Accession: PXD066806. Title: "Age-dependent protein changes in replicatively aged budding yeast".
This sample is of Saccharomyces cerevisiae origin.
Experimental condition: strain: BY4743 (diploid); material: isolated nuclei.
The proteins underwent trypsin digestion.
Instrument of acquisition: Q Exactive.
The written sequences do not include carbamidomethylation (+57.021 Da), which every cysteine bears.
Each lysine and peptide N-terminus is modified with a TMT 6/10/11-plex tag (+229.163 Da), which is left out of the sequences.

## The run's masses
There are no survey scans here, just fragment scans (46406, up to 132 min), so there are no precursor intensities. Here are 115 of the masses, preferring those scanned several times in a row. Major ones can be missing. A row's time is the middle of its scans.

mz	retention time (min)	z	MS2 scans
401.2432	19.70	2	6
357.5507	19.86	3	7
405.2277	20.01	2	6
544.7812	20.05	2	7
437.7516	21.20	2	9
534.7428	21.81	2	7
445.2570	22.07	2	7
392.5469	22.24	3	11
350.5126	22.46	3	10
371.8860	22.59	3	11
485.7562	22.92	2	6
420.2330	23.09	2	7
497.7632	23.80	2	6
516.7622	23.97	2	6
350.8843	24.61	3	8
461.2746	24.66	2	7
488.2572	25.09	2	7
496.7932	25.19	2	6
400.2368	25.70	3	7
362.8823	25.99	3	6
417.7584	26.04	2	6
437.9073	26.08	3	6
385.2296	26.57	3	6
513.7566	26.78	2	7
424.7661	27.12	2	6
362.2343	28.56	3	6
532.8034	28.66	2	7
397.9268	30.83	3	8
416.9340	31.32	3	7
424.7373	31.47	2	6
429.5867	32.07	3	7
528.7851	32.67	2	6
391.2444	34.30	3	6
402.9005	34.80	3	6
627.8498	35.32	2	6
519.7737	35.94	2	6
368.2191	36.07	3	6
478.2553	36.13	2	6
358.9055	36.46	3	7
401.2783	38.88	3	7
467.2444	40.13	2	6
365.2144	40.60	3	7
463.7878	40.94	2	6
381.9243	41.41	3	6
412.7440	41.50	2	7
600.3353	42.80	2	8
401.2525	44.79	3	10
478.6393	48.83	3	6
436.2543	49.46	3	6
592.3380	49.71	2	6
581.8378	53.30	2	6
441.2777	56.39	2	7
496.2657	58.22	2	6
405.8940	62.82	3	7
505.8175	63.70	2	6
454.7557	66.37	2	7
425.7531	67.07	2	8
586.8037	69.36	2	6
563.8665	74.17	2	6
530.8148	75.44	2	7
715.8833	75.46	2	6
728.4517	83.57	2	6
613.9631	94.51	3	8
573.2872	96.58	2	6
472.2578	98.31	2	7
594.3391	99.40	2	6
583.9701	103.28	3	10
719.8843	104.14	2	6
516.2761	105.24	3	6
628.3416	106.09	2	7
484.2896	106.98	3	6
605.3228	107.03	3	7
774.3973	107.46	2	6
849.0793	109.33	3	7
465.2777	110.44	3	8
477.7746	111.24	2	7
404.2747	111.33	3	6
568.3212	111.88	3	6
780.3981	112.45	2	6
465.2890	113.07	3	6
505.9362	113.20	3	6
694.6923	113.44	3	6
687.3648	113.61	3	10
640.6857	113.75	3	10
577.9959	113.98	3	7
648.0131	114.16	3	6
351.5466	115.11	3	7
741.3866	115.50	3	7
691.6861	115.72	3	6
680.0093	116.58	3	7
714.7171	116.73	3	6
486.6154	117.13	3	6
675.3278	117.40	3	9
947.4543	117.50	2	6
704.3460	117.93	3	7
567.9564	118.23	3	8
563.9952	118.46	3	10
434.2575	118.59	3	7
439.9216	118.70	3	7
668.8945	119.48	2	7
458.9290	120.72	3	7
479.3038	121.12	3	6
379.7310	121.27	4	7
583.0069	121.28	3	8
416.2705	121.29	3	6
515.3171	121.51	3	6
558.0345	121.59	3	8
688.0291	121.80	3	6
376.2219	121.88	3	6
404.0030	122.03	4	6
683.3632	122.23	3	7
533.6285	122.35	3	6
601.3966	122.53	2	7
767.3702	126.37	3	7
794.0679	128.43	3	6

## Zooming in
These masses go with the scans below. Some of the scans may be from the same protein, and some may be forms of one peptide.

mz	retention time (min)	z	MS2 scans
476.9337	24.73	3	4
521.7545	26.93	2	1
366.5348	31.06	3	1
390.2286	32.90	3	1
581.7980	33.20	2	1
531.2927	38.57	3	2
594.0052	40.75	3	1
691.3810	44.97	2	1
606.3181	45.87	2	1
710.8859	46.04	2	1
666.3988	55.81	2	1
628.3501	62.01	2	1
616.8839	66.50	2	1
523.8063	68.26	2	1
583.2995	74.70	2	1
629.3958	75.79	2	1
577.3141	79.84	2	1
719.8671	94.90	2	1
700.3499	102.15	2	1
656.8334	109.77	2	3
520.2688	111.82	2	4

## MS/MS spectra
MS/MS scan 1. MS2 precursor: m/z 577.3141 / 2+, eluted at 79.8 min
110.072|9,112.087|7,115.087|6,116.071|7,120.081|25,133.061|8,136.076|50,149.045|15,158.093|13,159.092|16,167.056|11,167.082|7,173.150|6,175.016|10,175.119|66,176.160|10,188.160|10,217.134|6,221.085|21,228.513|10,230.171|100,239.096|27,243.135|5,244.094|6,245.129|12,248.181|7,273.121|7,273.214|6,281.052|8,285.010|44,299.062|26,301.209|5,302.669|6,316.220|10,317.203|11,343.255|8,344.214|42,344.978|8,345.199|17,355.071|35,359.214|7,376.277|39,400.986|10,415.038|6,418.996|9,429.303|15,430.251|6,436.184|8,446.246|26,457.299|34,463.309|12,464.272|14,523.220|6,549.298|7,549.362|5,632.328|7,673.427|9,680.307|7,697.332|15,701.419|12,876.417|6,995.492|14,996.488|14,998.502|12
Potential peptides:
#1 NLPFYDR (prob. 0.90)
From: Delta-1-pyrroline-5-carboxylate dehydrogenase, mitochondrial (PUT2, P07275)
Peak labels:
112.09,imm. R-NH3
120.08,imm. F
136.08,imm. Y
158.09,y1-NH3
175.12,y1
230.17,cleaved tag
273.12,y2-NH3
316.22,a1
344.21,b1
429.30,a2
436.18,y3-NH3
457.30,b2
523.22,internal PFYD
673.43,a4
680.31,y5-NH3
697.33,y5
701.42,b4

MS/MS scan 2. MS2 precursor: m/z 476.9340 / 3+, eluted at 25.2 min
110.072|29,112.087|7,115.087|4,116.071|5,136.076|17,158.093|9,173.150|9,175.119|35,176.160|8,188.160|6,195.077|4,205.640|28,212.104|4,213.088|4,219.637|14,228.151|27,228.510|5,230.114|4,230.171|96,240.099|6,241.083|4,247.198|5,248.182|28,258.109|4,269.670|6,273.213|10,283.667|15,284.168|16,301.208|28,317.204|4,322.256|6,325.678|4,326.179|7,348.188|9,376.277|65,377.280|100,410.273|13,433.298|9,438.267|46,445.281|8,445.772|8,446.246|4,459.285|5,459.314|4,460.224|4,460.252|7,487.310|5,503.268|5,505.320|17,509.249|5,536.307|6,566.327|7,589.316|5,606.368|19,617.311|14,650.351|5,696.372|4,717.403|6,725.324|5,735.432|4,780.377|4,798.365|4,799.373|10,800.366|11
Potential peptides:
#1 AHQEQTEK (prob. 0.99)
From: Mitochondrial import receptor subunit TOM5 (TOM5, P80967)
Peak labels:
110.07,imm. H
219.64,b2++
230.17,cleaved tag
273.21,a1
283.67,b3++
301.21,b1
348.19,b4++
376.28,y1
410.27,a2
438.27,b2
487.31,y2-H2O
505.32,y2
566.33,b3
606.37,y3
717.40,y4-NH3

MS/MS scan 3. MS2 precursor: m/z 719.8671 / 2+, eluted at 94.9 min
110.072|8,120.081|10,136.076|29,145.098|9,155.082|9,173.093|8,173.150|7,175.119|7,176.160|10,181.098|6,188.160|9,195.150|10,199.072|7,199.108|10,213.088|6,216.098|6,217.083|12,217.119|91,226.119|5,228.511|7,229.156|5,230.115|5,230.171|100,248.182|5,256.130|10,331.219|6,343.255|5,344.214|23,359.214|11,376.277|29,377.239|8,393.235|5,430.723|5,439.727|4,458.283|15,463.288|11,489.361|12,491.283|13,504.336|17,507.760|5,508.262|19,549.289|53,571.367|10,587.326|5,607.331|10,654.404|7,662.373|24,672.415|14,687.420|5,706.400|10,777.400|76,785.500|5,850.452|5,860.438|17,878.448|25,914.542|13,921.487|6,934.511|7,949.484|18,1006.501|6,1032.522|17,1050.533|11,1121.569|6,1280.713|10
Potential peptides:
#1 FGDIDTATATPT (prob. 0.99)
From: Mitochondrial import receptor subunit TOM70 (TOM70, P07213)
Peak labels:
120.08,imm. F
199.11,y2-H2O
217.12,y2
230.17,cleaved tag
377.24,b1
549.29,b3
662.37,b4
777.40,b5
850.45,a6
860.44,b6-H2O
878.45,b6
921.49,a7
949.48,b7
1032.52,b8-H2O
1050.53,b8
1121.57,b9

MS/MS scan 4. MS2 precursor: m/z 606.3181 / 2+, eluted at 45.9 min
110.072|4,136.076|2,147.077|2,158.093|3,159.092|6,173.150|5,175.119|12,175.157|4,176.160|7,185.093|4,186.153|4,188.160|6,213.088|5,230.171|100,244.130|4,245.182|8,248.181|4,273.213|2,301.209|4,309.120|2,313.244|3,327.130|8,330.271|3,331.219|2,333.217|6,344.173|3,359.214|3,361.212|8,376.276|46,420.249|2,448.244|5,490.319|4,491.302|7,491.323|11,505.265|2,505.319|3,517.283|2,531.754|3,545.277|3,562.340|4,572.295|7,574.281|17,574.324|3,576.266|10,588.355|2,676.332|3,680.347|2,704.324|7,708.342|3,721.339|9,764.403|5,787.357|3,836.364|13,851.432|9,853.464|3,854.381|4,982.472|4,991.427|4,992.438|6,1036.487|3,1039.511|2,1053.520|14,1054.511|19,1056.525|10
Potential peptides:
#1 MSGTDDK (prob. 0.55)
From: Delta-1-pyrroline-5-carboxylate dehydrogenase, mitochondrial (PUT2, P07275), if the peptide is right
Peak labels:
230.17,cleaved tag
333.22,a1
361.21,b1
376.28,y1
420.25,a2
448.24,b2
491.30,y2
505.27,b3
721.34,b5
764.40,y5
836.36,b6
851.43,y6

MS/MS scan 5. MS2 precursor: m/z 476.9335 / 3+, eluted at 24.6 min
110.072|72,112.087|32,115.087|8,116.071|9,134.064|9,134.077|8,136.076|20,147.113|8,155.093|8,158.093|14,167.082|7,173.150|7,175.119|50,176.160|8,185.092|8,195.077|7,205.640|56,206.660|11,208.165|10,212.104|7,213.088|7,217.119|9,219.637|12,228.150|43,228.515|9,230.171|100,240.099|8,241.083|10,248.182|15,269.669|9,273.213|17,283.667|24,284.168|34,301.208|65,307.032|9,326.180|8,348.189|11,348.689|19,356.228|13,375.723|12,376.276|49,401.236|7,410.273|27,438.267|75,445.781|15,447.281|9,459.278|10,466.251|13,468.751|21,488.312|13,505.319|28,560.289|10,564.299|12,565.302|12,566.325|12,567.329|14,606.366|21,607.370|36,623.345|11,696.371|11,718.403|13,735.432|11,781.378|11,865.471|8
The same precursor as scan 2. The peaks in common include scan 2's b2, b2++, b3, b3++, b4++, y1, y2 and y3.
Potential peptides:
#1 AHQEQTEK (prob. 0.99)
From: Mitochondrial import receptor subunit TOM5 (TOM5, P80967)
Peak labels:
110.07,imm. H
219.64,b2++
230.17,cleaved tag
273.21,a1
283.67,b3++
301.21,b1
348.19,b4++
376.28,y1
410.27,a2
438.27,b2
505.32,y2
566.33,b3
606.37,y3

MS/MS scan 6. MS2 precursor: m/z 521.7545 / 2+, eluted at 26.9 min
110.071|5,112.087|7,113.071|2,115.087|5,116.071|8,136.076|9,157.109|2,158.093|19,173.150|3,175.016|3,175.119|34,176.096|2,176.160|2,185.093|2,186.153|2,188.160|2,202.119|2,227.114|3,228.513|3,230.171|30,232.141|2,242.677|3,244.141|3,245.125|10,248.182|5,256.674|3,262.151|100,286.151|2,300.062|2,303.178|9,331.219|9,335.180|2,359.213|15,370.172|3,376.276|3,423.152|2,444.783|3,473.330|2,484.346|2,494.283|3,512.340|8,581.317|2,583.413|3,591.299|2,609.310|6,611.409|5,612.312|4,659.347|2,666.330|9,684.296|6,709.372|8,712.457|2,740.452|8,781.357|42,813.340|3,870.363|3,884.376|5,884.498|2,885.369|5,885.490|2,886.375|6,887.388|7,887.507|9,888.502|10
Potential peptides:
#1 EYSGDSR (prob. 0.95)
From: Probable alpha-1,6-mannosyltransferase MNN10 (MNN10, P50108)
Peak labels:
112.09,imm. R-NH3
136.08,imm. Y
157.11,y1-H2O
158.09,y1-NH3
175.12,y1
230.17,cleaved tag
244.14,y2-H2O
245.13,y2-NH3
262.15,y2
331.22,a1
359.21,b1
423.15,internal YSGD
494.28,a2
581.32,a3
591.30,b3-H2O
609.31,b3
666.33,b4
684.30,y6
781.36,b5

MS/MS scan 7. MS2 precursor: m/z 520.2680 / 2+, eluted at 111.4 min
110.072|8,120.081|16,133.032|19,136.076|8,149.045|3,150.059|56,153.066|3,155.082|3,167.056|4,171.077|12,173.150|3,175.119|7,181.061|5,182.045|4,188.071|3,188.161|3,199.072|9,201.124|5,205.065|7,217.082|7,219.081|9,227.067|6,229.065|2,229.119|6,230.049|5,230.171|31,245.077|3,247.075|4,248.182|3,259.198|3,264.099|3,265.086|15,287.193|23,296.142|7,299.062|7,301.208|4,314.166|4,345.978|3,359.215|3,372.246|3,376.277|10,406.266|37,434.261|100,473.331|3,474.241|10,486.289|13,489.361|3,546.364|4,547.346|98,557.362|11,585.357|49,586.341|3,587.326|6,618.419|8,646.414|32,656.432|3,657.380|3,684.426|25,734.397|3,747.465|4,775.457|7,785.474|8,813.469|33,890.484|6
Potential peptides:
#1 GFIVEDM (prob. 0.98)
From: Large ribosomal subunit protein uL6B (RPL9B, P51401)
Peak labels:
120.08,imm. F
150.06,y1
201.12,internal VE-CO
217.08,internal ED-CO
227.07,internal ED-H2O
229.12,internal VE
230.17,cleaved tag
245.08,internal ED
247.08,y2-H2O
259.20,a1
265.09,y2
287.19,b1
406.27,a2
434.26,b2
547.35,b3
618.42,a4
646.41,b4
747.47,a5
775.46,b5
890.48,b6

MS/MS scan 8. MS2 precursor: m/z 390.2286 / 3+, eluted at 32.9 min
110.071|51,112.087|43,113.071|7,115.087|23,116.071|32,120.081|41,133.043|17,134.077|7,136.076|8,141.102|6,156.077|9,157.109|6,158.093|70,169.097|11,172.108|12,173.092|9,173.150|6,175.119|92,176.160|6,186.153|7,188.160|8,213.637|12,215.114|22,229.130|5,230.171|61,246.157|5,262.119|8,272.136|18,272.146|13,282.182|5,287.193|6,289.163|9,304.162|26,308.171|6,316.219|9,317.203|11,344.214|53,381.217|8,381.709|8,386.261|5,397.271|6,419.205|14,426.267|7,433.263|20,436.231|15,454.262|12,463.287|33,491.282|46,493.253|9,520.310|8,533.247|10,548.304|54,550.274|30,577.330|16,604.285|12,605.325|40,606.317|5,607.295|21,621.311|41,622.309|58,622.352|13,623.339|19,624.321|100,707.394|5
Potential peptides: not identified

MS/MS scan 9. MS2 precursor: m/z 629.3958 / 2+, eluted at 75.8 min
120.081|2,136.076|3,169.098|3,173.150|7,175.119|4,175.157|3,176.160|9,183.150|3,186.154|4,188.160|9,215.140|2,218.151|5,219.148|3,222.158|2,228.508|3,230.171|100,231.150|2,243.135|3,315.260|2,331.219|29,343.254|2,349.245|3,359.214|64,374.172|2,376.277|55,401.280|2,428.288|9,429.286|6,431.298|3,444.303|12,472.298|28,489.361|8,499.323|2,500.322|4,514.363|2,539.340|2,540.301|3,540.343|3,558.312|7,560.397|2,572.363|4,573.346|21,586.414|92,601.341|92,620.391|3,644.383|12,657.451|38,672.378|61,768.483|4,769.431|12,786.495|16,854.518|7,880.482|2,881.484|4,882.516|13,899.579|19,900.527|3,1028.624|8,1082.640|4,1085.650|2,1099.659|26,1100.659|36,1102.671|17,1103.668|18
Potential peptides:
#1 ELEAPIK (prob. 0.99)
From: Serine/threonine-protein phosphatase PP1-2 (GLC7, P32598)
Peak labels:
169.10,internal AP
215.14,internal LE-CO
230.17,cleaved tag
243.14,internal LE
331.22,a1
359.21,b1
376.28,y1
444.30,a2
472.30,b2
489.36,y2
573.35,a3
586.41,y3
601.34,b3
620.39,precursor-H2O++
644.38,a4
657.45,y4
672.38,b4
768.48,y5-H2O
769.43,b5
786.50,y5
854.52,a6
882.52,b6
899.58,y6

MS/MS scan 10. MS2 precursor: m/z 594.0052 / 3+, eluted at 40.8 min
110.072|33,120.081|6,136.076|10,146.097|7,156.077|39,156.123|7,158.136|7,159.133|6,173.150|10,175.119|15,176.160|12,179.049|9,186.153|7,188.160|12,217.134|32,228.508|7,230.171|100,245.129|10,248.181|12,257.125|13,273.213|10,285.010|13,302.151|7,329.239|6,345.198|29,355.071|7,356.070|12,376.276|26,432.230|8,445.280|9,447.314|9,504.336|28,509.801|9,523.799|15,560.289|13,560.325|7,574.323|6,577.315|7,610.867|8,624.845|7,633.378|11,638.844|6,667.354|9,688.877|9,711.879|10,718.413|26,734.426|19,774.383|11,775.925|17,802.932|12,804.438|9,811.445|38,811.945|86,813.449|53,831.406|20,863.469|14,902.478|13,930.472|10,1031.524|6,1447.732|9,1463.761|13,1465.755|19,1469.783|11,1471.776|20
Potential peptides:
#1 DSQKETEGAK (prob. 0.99)
From: Mitochondrial import receptor subunit TOM70 (TOM70, P07213)
Peak labels:
230.17,cleaved tag
345.20,b1
376.28,y1
432.23,b2
447.31,y2
504.34,y3
523.80,b5++
560.29,b3
574.32,b6++
610.87,y7++
633.38,y4
638.84,b7++
667.35,b8++
718.41,y9++
734.43,y5
863.47,y6

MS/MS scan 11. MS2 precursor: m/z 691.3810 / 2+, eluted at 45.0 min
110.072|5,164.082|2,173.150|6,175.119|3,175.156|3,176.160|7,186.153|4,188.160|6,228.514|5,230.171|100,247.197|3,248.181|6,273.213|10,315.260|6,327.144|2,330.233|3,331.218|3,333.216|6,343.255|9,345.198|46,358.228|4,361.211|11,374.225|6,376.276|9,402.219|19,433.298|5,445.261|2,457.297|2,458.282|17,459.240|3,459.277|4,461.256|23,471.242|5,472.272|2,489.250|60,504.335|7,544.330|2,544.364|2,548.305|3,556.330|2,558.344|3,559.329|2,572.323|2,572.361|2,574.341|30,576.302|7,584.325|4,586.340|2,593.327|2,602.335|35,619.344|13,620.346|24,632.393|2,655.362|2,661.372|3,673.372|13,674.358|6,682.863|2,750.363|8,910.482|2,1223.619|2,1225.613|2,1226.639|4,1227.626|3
Potential peptides:
#1 QNYDQAGK (prob. 0.85)
From: Mitochondrial import receptor subunit TOM70 (TOM70, P07213)
Peak labels:
230.17,cleaved tag
330.23,a1
358.23,b1
376.28,y1
433.30,y2
472.27,b2
504.34,y3
632.39,y4
682.86,precursor-NH3++
750.36,b4
910.48,y6

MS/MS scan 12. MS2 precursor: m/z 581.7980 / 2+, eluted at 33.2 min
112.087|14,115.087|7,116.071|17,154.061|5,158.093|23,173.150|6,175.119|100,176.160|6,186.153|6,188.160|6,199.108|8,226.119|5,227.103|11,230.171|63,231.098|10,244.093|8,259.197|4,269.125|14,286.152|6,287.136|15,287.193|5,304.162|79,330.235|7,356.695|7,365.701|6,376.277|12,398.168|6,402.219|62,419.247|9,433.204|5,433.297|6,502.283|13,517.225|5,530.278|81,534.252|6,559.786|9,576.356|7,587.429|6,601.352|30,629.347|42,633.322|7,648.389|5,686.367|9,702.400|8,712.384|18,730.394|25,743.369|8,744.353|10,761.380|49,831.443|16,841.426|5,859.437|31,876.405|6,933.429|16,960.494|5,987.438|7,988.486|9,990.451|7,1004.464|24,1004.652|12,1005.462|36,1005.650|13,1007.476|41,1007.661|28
Potential peptides:
#1 GDQVTEER (prob. 0.99)
From: T-complex protein 1 subunit beta (CCT2, P39076)
Peak labels:
112.09,imm. R-NH3
158.09,y1-NH3
175.12,y1
230.17,cleaved tag
231.10,internal TE
244.09,internal DQ
259.20,a1
286.15,y2-H2O
287.14,y2-NH3
287.19,b1
304.16,y2
402.22,b2
433.20,y3
502.28,a3
517.23,y4-NH3
530.28,b3
534.25,y4
601.35,a4
629.35,b4
633.32,y5
702.40,a5
712.38,b5-H2O
730.39,b5
743.37,y6-H2O
744.35,y6-NH3
761.38,y6
831.44,a6
841.43,b6-H2O
859.44,b6
876.41,y7
988.49,b7

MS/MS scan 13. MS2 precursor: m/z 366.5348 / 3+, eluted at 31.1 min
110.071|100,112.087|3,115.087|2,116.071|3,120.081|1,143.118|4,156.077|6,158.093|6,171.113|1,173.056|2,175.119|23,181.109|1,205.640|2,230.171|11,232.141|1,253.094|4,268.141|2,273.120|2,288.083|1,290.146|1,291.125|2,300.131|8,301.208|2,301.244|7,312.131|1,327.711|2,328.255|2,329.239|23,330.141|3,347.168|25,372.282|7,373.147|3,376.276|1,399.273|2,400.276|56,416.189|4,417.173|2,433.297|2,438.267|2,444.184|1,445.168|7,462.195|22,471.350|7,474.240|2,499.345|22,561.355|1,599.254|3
Potential peptides:
#1 VAVHN[+0.9840]GDR (prob. 0.99)
From: Large ribosomal subunit protein uL6B (RPL9B, P51401)
Peak labels:
110.07,imm. H
112.09,imm. R-NH3
143.12,internal AV-CO
158.09,y1-NH3
171.11,internal AV
173.06,internal N[+0.9840]G
175.12,y1
230.17,cleaved tag
253.09,internal HN[+0.9840]
273.12,y2-NH3
288.08,internal N[+0.9840]GD
290.15,y2
291.13,y5-H2O++
300.13,y5++
301.24,a1
329.24,b1
330.14,y3-NH3
347.17,y3
372.28,a2
400.28,b2
444.18,y4-H2O
445.17,y4-NH3
462.20,y4
471.35,a3
499.35,b3
599.25,y5

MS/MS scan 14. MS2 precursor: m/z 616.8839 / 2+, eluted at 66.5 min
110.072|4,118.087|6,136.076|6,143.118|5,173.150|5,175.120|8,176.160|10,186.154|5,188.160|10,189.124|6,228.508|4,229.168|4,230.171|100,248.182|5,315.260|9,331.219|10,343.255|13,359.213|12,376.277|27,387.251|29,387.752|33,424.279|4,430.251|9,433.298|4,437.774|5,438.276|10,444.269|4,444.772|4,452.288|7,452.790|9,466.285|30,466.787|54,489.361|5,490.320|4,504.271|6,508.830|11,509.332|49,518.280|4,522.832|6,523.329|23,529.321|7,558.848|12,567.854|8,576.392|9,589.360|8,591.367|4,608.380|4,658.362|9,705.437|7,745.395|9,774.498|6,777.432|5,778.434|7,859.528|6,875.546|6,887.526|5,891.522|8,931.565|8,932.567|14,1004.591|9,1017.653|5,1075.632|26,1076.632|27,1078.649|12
Potential peptides:
#1 IIGETGGK (prob. 0.85)
From: Delta-1-pyrroline-5-carboxylate dehydrogenase, mitochondrial (PUT2, P07275)
Peak labels:
230.17,cleaved tag
315.26,a1
343.26,b1
376.28,y1
433.30,y2
490.32,y3
591.37,y4
777.43,y6

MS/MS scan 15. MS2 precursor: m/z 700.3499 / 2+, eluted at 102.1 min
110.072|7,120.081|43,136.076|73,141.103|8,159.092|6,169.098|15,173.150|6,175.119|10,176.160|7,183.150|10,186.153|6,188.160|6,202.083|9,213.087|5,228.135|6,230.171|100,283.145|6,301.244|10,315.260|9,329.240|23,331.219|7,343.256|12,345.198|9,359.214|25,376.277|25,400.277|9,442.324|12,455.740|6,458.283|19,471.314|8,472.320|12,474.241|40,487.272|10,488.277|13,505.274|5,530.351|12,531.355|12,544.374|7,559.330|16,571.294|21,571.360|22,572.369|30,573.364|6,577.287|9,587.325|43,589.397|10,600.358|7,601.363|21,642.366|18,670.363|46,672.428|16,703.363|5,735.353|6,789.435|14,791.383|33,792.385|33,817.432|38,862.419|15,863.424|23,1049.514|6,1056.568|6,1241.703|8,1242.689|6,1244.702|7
Potential peptides:
#1 EDPVFYSNLS (prob. 0.95)
From: Mitochondrial import receptor subunit TOM70 (TOM70, P07213)
Peak labels:
120.08,imm. F
136.08,imm. Y
230.17,cleaved tag
331.22,a1
359.21,b1
474.24,b2
571.29,b3
642.37,a4
670.36,b4
789.44,a5
817.43,b5
1049.51,b7-H2O

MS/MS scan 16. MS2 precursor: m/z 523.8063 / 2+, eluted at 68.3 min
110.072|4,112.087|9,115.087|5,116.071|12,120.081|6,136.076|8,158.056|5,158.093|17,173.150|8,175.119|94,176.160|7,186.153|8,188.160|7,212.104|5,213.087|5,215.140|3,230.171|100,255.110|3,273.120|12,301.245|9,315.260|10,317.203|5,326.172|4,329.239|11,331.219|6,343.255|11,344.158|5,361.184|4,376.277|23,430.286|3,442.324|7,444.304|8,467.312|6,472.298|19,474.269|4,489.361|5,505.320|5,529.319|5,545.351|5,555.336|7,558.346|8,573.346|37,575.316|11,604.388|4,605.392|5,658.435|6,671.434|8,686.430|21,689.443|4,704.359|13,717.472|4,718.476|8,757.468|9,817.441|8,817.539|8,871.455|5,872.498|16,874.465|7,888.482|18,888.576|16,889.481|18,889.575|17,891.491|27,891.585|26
Potential peptides:
#1 LETLADR (prob. 0.99)
From: Probable alpha-1,6-mannosyltransferase MNN10 (MNN10, P50108)
Peak labels:
112.09,imm. R-NH3
158.09,y1-NH3
175.12,y1
230.17,cleaved tag
273.12,y2-NH3
315.26,a1
343.26,b1
344.16,y3-NH3
361.18,y3
444.30,a2
472.30,b2
474.27,y4
545.35,a3
555.34,b3-H2O
573.35,b3
575.32,y5
658.44,a4
686.43,b4
704.36,y6
757.47,b5
872.50,b6

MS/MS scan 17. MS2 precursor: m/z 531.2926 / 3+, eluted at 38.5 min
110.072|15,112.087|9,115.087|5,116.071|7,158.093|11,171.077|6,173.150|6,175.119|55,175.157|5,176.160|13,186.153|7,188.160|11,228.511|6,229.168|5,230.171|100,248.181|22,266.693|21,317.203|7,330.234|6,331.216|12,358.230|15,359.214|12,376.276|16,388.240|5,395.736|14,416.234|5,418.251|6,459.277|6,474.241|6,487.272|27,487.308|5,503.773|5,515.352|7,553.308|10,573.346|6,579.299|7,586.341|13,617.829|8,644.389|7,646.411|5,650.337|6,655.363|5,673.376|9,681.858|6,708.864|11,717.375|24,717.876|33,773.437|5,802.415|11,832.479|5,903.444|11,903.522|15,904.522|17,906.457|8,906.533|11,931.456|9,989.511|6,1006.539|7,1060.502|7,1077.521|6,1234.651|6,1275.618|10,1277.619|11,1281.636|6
Potential peptides:
#1 QEVSEEEKR (prob. 0.99)
From: Mitochondrial import receptor subunit TOM5 (TOM5, P80967)
Peak labels:
112.09,imm. R-NH3
158.09,y1-NH3
175.12,y1
230.17,cleaved tag
266.69,y2++
330.23,a1
331.22,y3++
358.23,b1
395.74,y4++
459.28,a2
487.27,b2
503.77,y6++
515.35,y2-NH3
553.31,y7++
586.34,b3
617.83,y8++
644.39,y3-NH3
655.36,b4-H2O
673.38,b4
773.44,y4-NH3
802.42,b5
931.46,b6
989.51,y6-NH3
1006.54,y6
1060.50,b7
1234.65,y8

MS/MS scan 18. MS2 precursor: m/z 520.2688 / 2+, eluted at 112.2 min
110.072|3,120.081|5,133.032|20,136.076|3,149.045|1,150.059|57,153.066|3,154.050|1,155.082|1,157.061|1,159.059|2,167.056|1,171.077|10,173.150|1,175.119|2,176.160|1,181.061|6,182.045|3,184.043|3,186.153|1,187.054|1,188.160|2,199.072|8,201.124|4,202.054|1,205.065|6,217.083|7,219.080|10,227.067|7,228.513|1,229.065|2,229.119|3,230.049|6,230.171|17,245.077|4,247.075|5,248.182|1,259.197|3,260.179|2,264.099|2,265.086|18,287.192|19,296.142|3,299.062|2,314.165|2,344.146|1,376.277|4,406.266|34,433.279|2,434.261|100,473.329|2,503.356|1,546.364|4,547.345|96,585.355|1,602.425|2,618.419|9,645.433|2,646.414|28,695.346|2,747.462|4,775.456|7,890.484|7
Same precursor as scan 7. Recurring here: scan 7's b1, b2, b3, b4, b5, b6, y1 and y2.
Potential peptides:
#1 GFIVEDM (prob. 0.95)
From: Large ribosomal subunit protein uL6B (RPL9B, P51401)
Peak labels:
120.08,imm. F
150.06,y1
201.12,internal VE-CO
217.08,internal ED-CO
227.07,internal ED-H2O
229.12,internal VE
230.17,cleaved tag
245.08,internal ED
247.08,y2-H2O
259.20,a1
265.09,y2
287.19,b1
344.15,internal VED
406.27,a2
434.26,b2
547.35,b3
618.42,a4
646.41,b4
747.46,a5
775.46,b5
890.48,b6

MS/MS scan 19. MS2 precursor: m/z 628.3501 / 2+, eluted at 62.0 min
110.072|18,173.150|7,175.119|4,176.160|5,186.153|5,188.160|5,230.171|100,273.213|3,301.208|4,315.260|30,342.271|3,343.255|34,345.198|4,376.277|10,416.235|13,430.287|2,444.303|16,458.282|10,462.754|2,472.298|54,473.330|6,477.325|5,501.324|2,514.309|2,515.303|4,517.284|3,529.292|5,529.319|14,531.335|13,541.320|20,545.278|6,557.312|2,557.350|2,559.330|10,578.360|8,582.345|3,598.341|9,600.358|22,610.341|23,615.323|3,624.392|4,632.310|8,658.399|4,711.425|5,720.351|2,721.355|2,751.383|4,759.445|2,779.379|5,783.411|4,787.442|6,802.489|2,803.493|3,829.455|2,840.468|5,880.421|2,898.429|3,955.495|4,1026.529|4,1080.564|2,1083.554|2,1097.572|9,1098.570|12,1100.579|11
Potential peptides:
#1 ADESFTK (prob. 0.90)
From: Mitochondrial import receptor subunit TOM70 (TOM70, P07213)
Peak labels:
230.17,cleaved tag
273.21,a1
301.21,b1
376.28,y1
416.24,b2
477.33,y2
517.28,a3
545.28,b3
624.39,y3
632.31,b4
711.43,y4
751.38,a5
779.38,b5
840.47,y5
880.42,b6
955.50,y6

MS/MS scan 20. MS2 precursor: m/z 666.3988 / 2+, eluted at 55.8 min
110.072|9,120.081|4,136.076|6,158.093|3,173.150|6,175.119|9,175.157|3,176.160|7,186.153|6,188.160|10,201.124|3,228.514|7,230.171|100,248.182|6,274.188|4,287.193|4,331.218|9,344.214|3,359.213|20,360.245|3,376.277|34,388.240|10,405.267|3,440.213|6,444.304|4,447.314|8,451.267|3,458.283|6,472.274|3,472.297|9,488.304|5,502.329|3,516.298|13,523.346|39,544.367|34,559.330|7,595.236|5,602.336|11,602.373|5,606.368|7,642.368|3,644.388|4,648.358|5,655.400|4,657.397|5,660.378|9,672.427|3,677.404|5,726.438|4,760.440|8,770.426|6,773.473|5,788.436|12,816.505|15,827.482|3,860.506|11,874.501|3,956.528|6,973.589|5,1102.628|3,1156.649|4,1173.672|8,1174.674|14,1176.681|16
Potential peptides:
#1 ELSTQPAK (prob. 0.99)
From: Mitochondrial import receptor subunit TOM70 (TOM70, P07213)
Peak labels:
230.17,cleaved tag
331.22,a1
359.21,b1
376.28,y1
444.30,a2
447.31,y2
472.30,b2
544.37,y3
559.33,b3
642.37,b4-H2O
655.40,y4-NH3
657.40,precursor-H2O++
660.38,b4
672.43,y4
760.44,a5
770.43,b5-H2O
773.47,y5
788.44,b5
860.51,y6
956.53,b7
973.59,y7

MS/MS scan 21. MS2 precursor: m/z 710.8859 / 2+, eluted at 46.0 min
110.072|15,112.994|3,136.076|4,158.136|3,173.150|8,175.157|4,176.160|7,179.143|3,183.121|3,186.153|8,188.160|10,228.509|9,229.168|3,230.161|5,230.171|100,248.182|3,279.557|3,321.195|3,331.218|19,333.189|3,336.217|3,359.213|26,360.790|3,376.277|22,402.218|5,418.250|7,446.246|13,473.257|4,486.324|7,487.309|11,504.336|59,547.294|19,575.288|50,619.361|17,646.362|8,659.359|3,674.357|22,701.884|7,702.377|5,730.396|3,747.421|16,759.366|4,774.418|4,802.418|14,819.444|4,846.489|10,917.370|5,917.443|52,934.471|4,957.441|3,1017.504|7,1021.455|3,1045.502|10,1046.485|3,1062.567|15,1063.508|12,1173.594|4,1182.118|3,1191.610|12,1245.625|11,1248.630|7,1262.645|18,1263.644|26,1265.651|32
Potential peptides:
#1 ESEVQDQK (prob. 0.99)
From: Acid phosphatase PHO12 (PHO12, P38693) (or a close relative)
Peak labels:
230.17,cleaved tag
331.22,a1
359.21,b1
376.28,y1
418.25,a2
446.25,b2
486.32,y2-H2O
487.31,y2-NH3
504.34,y2
547.29,a3
575.29,b3
619.36,y3
646.36,a4
674.36,b4
701.88,precursor-H2O++
702.38,precursor-NH3++
730.40,y4-NH3
747.42,y4
774.42,a5
802.42,b5
846.49,y5
917.44,b6
1017.50,a7
1045.50,b7
1062.57,y7

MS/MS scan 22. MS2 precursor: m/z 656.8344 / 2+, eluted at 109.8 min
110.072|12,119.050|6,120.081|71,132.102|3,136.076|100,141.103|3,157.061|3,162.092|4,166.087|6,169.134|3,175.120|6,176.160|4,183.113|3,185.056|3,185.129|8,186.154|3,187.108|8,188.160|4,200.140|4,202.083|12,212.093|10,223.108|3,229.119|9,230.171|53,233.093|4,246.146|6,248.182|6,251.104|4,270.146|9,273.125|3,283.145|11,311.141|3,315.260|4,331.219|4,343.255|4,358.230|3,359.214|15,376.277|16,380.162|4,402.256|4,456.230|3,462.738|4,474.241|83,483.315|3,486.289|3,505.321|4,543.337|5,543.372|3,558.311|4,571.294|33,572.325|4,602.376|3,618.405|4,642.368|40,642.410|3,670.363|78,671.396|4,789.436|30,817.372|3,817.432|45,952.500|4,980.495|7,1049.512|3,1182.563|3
Relative to scan 15, this peptide measures about 87.03 Da lighter. Shared peaks include scan 15's b1, b2, b3, b4 and b5.
Potential peptides:
#1 EDPVFYSNL (prob. 0.99)
From: Mitochondrial import receptor subunit TOM70 (TOM70, P07213)
Peak labels:
120.08,imm. F
132.10,y1
136.08,imm. Y
202.08,internal SN
223.11,internal YS-CO
229.12,y2-NH3
230.17,cleaved tag
233.09,internal YS-H2O
246.15,y2
251.10,internal YS
283.15,internal FY-CO
311.14,internal FY
331.22,a1
359.21,b1
456.23,b2-H2O
474.24,b2
571.29,b3
642.37,a4
670.36,b4
789.44,a5
817.43,b5
952.50,a6
980.50,b6
1049.51,b7-H2O

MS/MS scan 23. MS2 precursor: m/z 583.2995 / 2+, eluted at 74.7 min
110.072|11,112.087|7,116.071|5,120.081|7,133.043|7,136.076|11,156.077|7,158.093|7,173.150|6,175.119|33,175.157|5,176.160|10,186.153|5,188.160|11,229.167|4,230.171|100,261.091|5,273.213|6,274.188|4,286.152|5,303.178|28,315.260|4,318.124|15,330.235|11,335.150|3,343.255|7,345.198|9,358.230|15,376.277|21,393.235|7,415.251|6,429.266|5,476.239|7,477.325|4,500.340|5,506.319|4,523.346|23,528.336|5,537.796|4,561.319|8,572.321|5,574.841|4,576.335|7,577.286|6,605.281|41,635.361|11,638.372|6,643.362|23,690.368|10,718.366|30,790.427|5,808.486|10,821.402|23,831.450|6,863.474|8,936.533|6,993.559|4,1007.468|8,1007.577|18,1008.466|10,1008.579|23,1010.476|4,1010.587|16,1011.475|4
Potential peptides:
#1 DMELICR (prob. 0.99)
From: Serine/threonine-protein phosphatase PP1-2 (GLC7, P32598)
Peak labels:
112.09,imm. R-NH3
133.04,imm. C(cam)
158.09,y1-NH3
175.12,y1
230.17,cleaved tag
318.12,y2-NH3
335.15,y2
345.20,b1
476.24,b2
561.32,y4
577.29,a3
605.28,b3
690.37,y5
718.37,b4
821.40,y6
831.45,b5

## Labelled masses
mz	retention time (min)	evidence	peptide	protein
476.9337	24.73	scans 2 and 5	AHQEQTEK	TOM5
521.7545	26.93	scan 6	EYSGDSR	MNN10
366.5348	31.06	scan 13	VAVHN[+0.9840]GDR	RPL9B
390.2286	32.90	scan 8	no label	-
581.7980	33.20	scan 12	GDQVTEER	CCT2
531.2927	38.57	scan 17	QEVSEEEKR	TOM5
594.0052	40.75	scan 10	DSQKETEGAK	TOM70
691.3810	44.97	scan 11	QNYDQAGK	TOM70
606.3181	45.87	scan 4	MSGTDDK (uncertain)	PUT2, if the peptide is right
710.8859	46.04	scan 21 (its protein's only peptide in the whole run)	ESEVQDQK	PHO12 (or a close relative) (rests on one peptide)
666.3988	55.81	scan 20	ELSTQPAK	TOM70
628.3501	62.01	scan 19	ADESFTK	TOM70
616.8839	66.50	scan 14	IIGETGGK	PUT2
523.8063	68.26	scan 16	LETLADR	MNN10
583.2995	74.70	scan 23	DMELICR	GLC7
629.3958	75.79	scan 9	ELEAPIK	GLC7
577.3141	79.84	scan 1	NLPFYDR	PUT2
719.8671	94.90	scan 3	FGDIDTATATPT	TOM70
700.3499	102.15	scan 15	EDPVFYSNLS	TOM70
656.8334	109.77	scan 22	EDPVFYSNL	TOM70
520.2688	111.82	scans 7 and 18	GFIVEDM	RPL9B

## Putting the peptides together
- Scans 1 and 14: 2 peptides of Delta-1-pyrroline-5-carboxylate dehydrogenase, mitochondrial (PUT2, P07275). These scans cover residues 118-124 and 314-321 of its 575 residues. Scan 4 may belong here too.
- Scans 2, 5 and 17: 2 peptides of Mitochondrial import receptor subunit TOM5 (TOM5, P80967). These scans cover residues 7-23 of its 50 residues.
- Scans 3, 10, 11, 15, 19, 20 and 22: 7 peptides of Mitochondrial import receptor subunit TOM70 (TOM70, P07213). These scans cover residues 54-63, 130-139, 223-242, 301-307 and 411-418 of its 617 residues.
- Scans 6 and 16: 2 peptides of Probable alpha-1,6-mannosyltransferase MNN10 (MNN10, P50108). These scans cover residues 226-232 and 339-345 of its 393 residues.
- Scans 7, 13 and 18: 2 peptides of Large ribosomal subunit protein uL6B (RPL9B, P51401). These scans cover residues 55-62 and 185-191 of its 191 residues.
- Scans 9 and 23: 2 peptides of Serine/threonine-protein phosphatase PP1-2 (GLC7, P32598). These scans cover residues 53-59 and 239-245 of its 312 residues.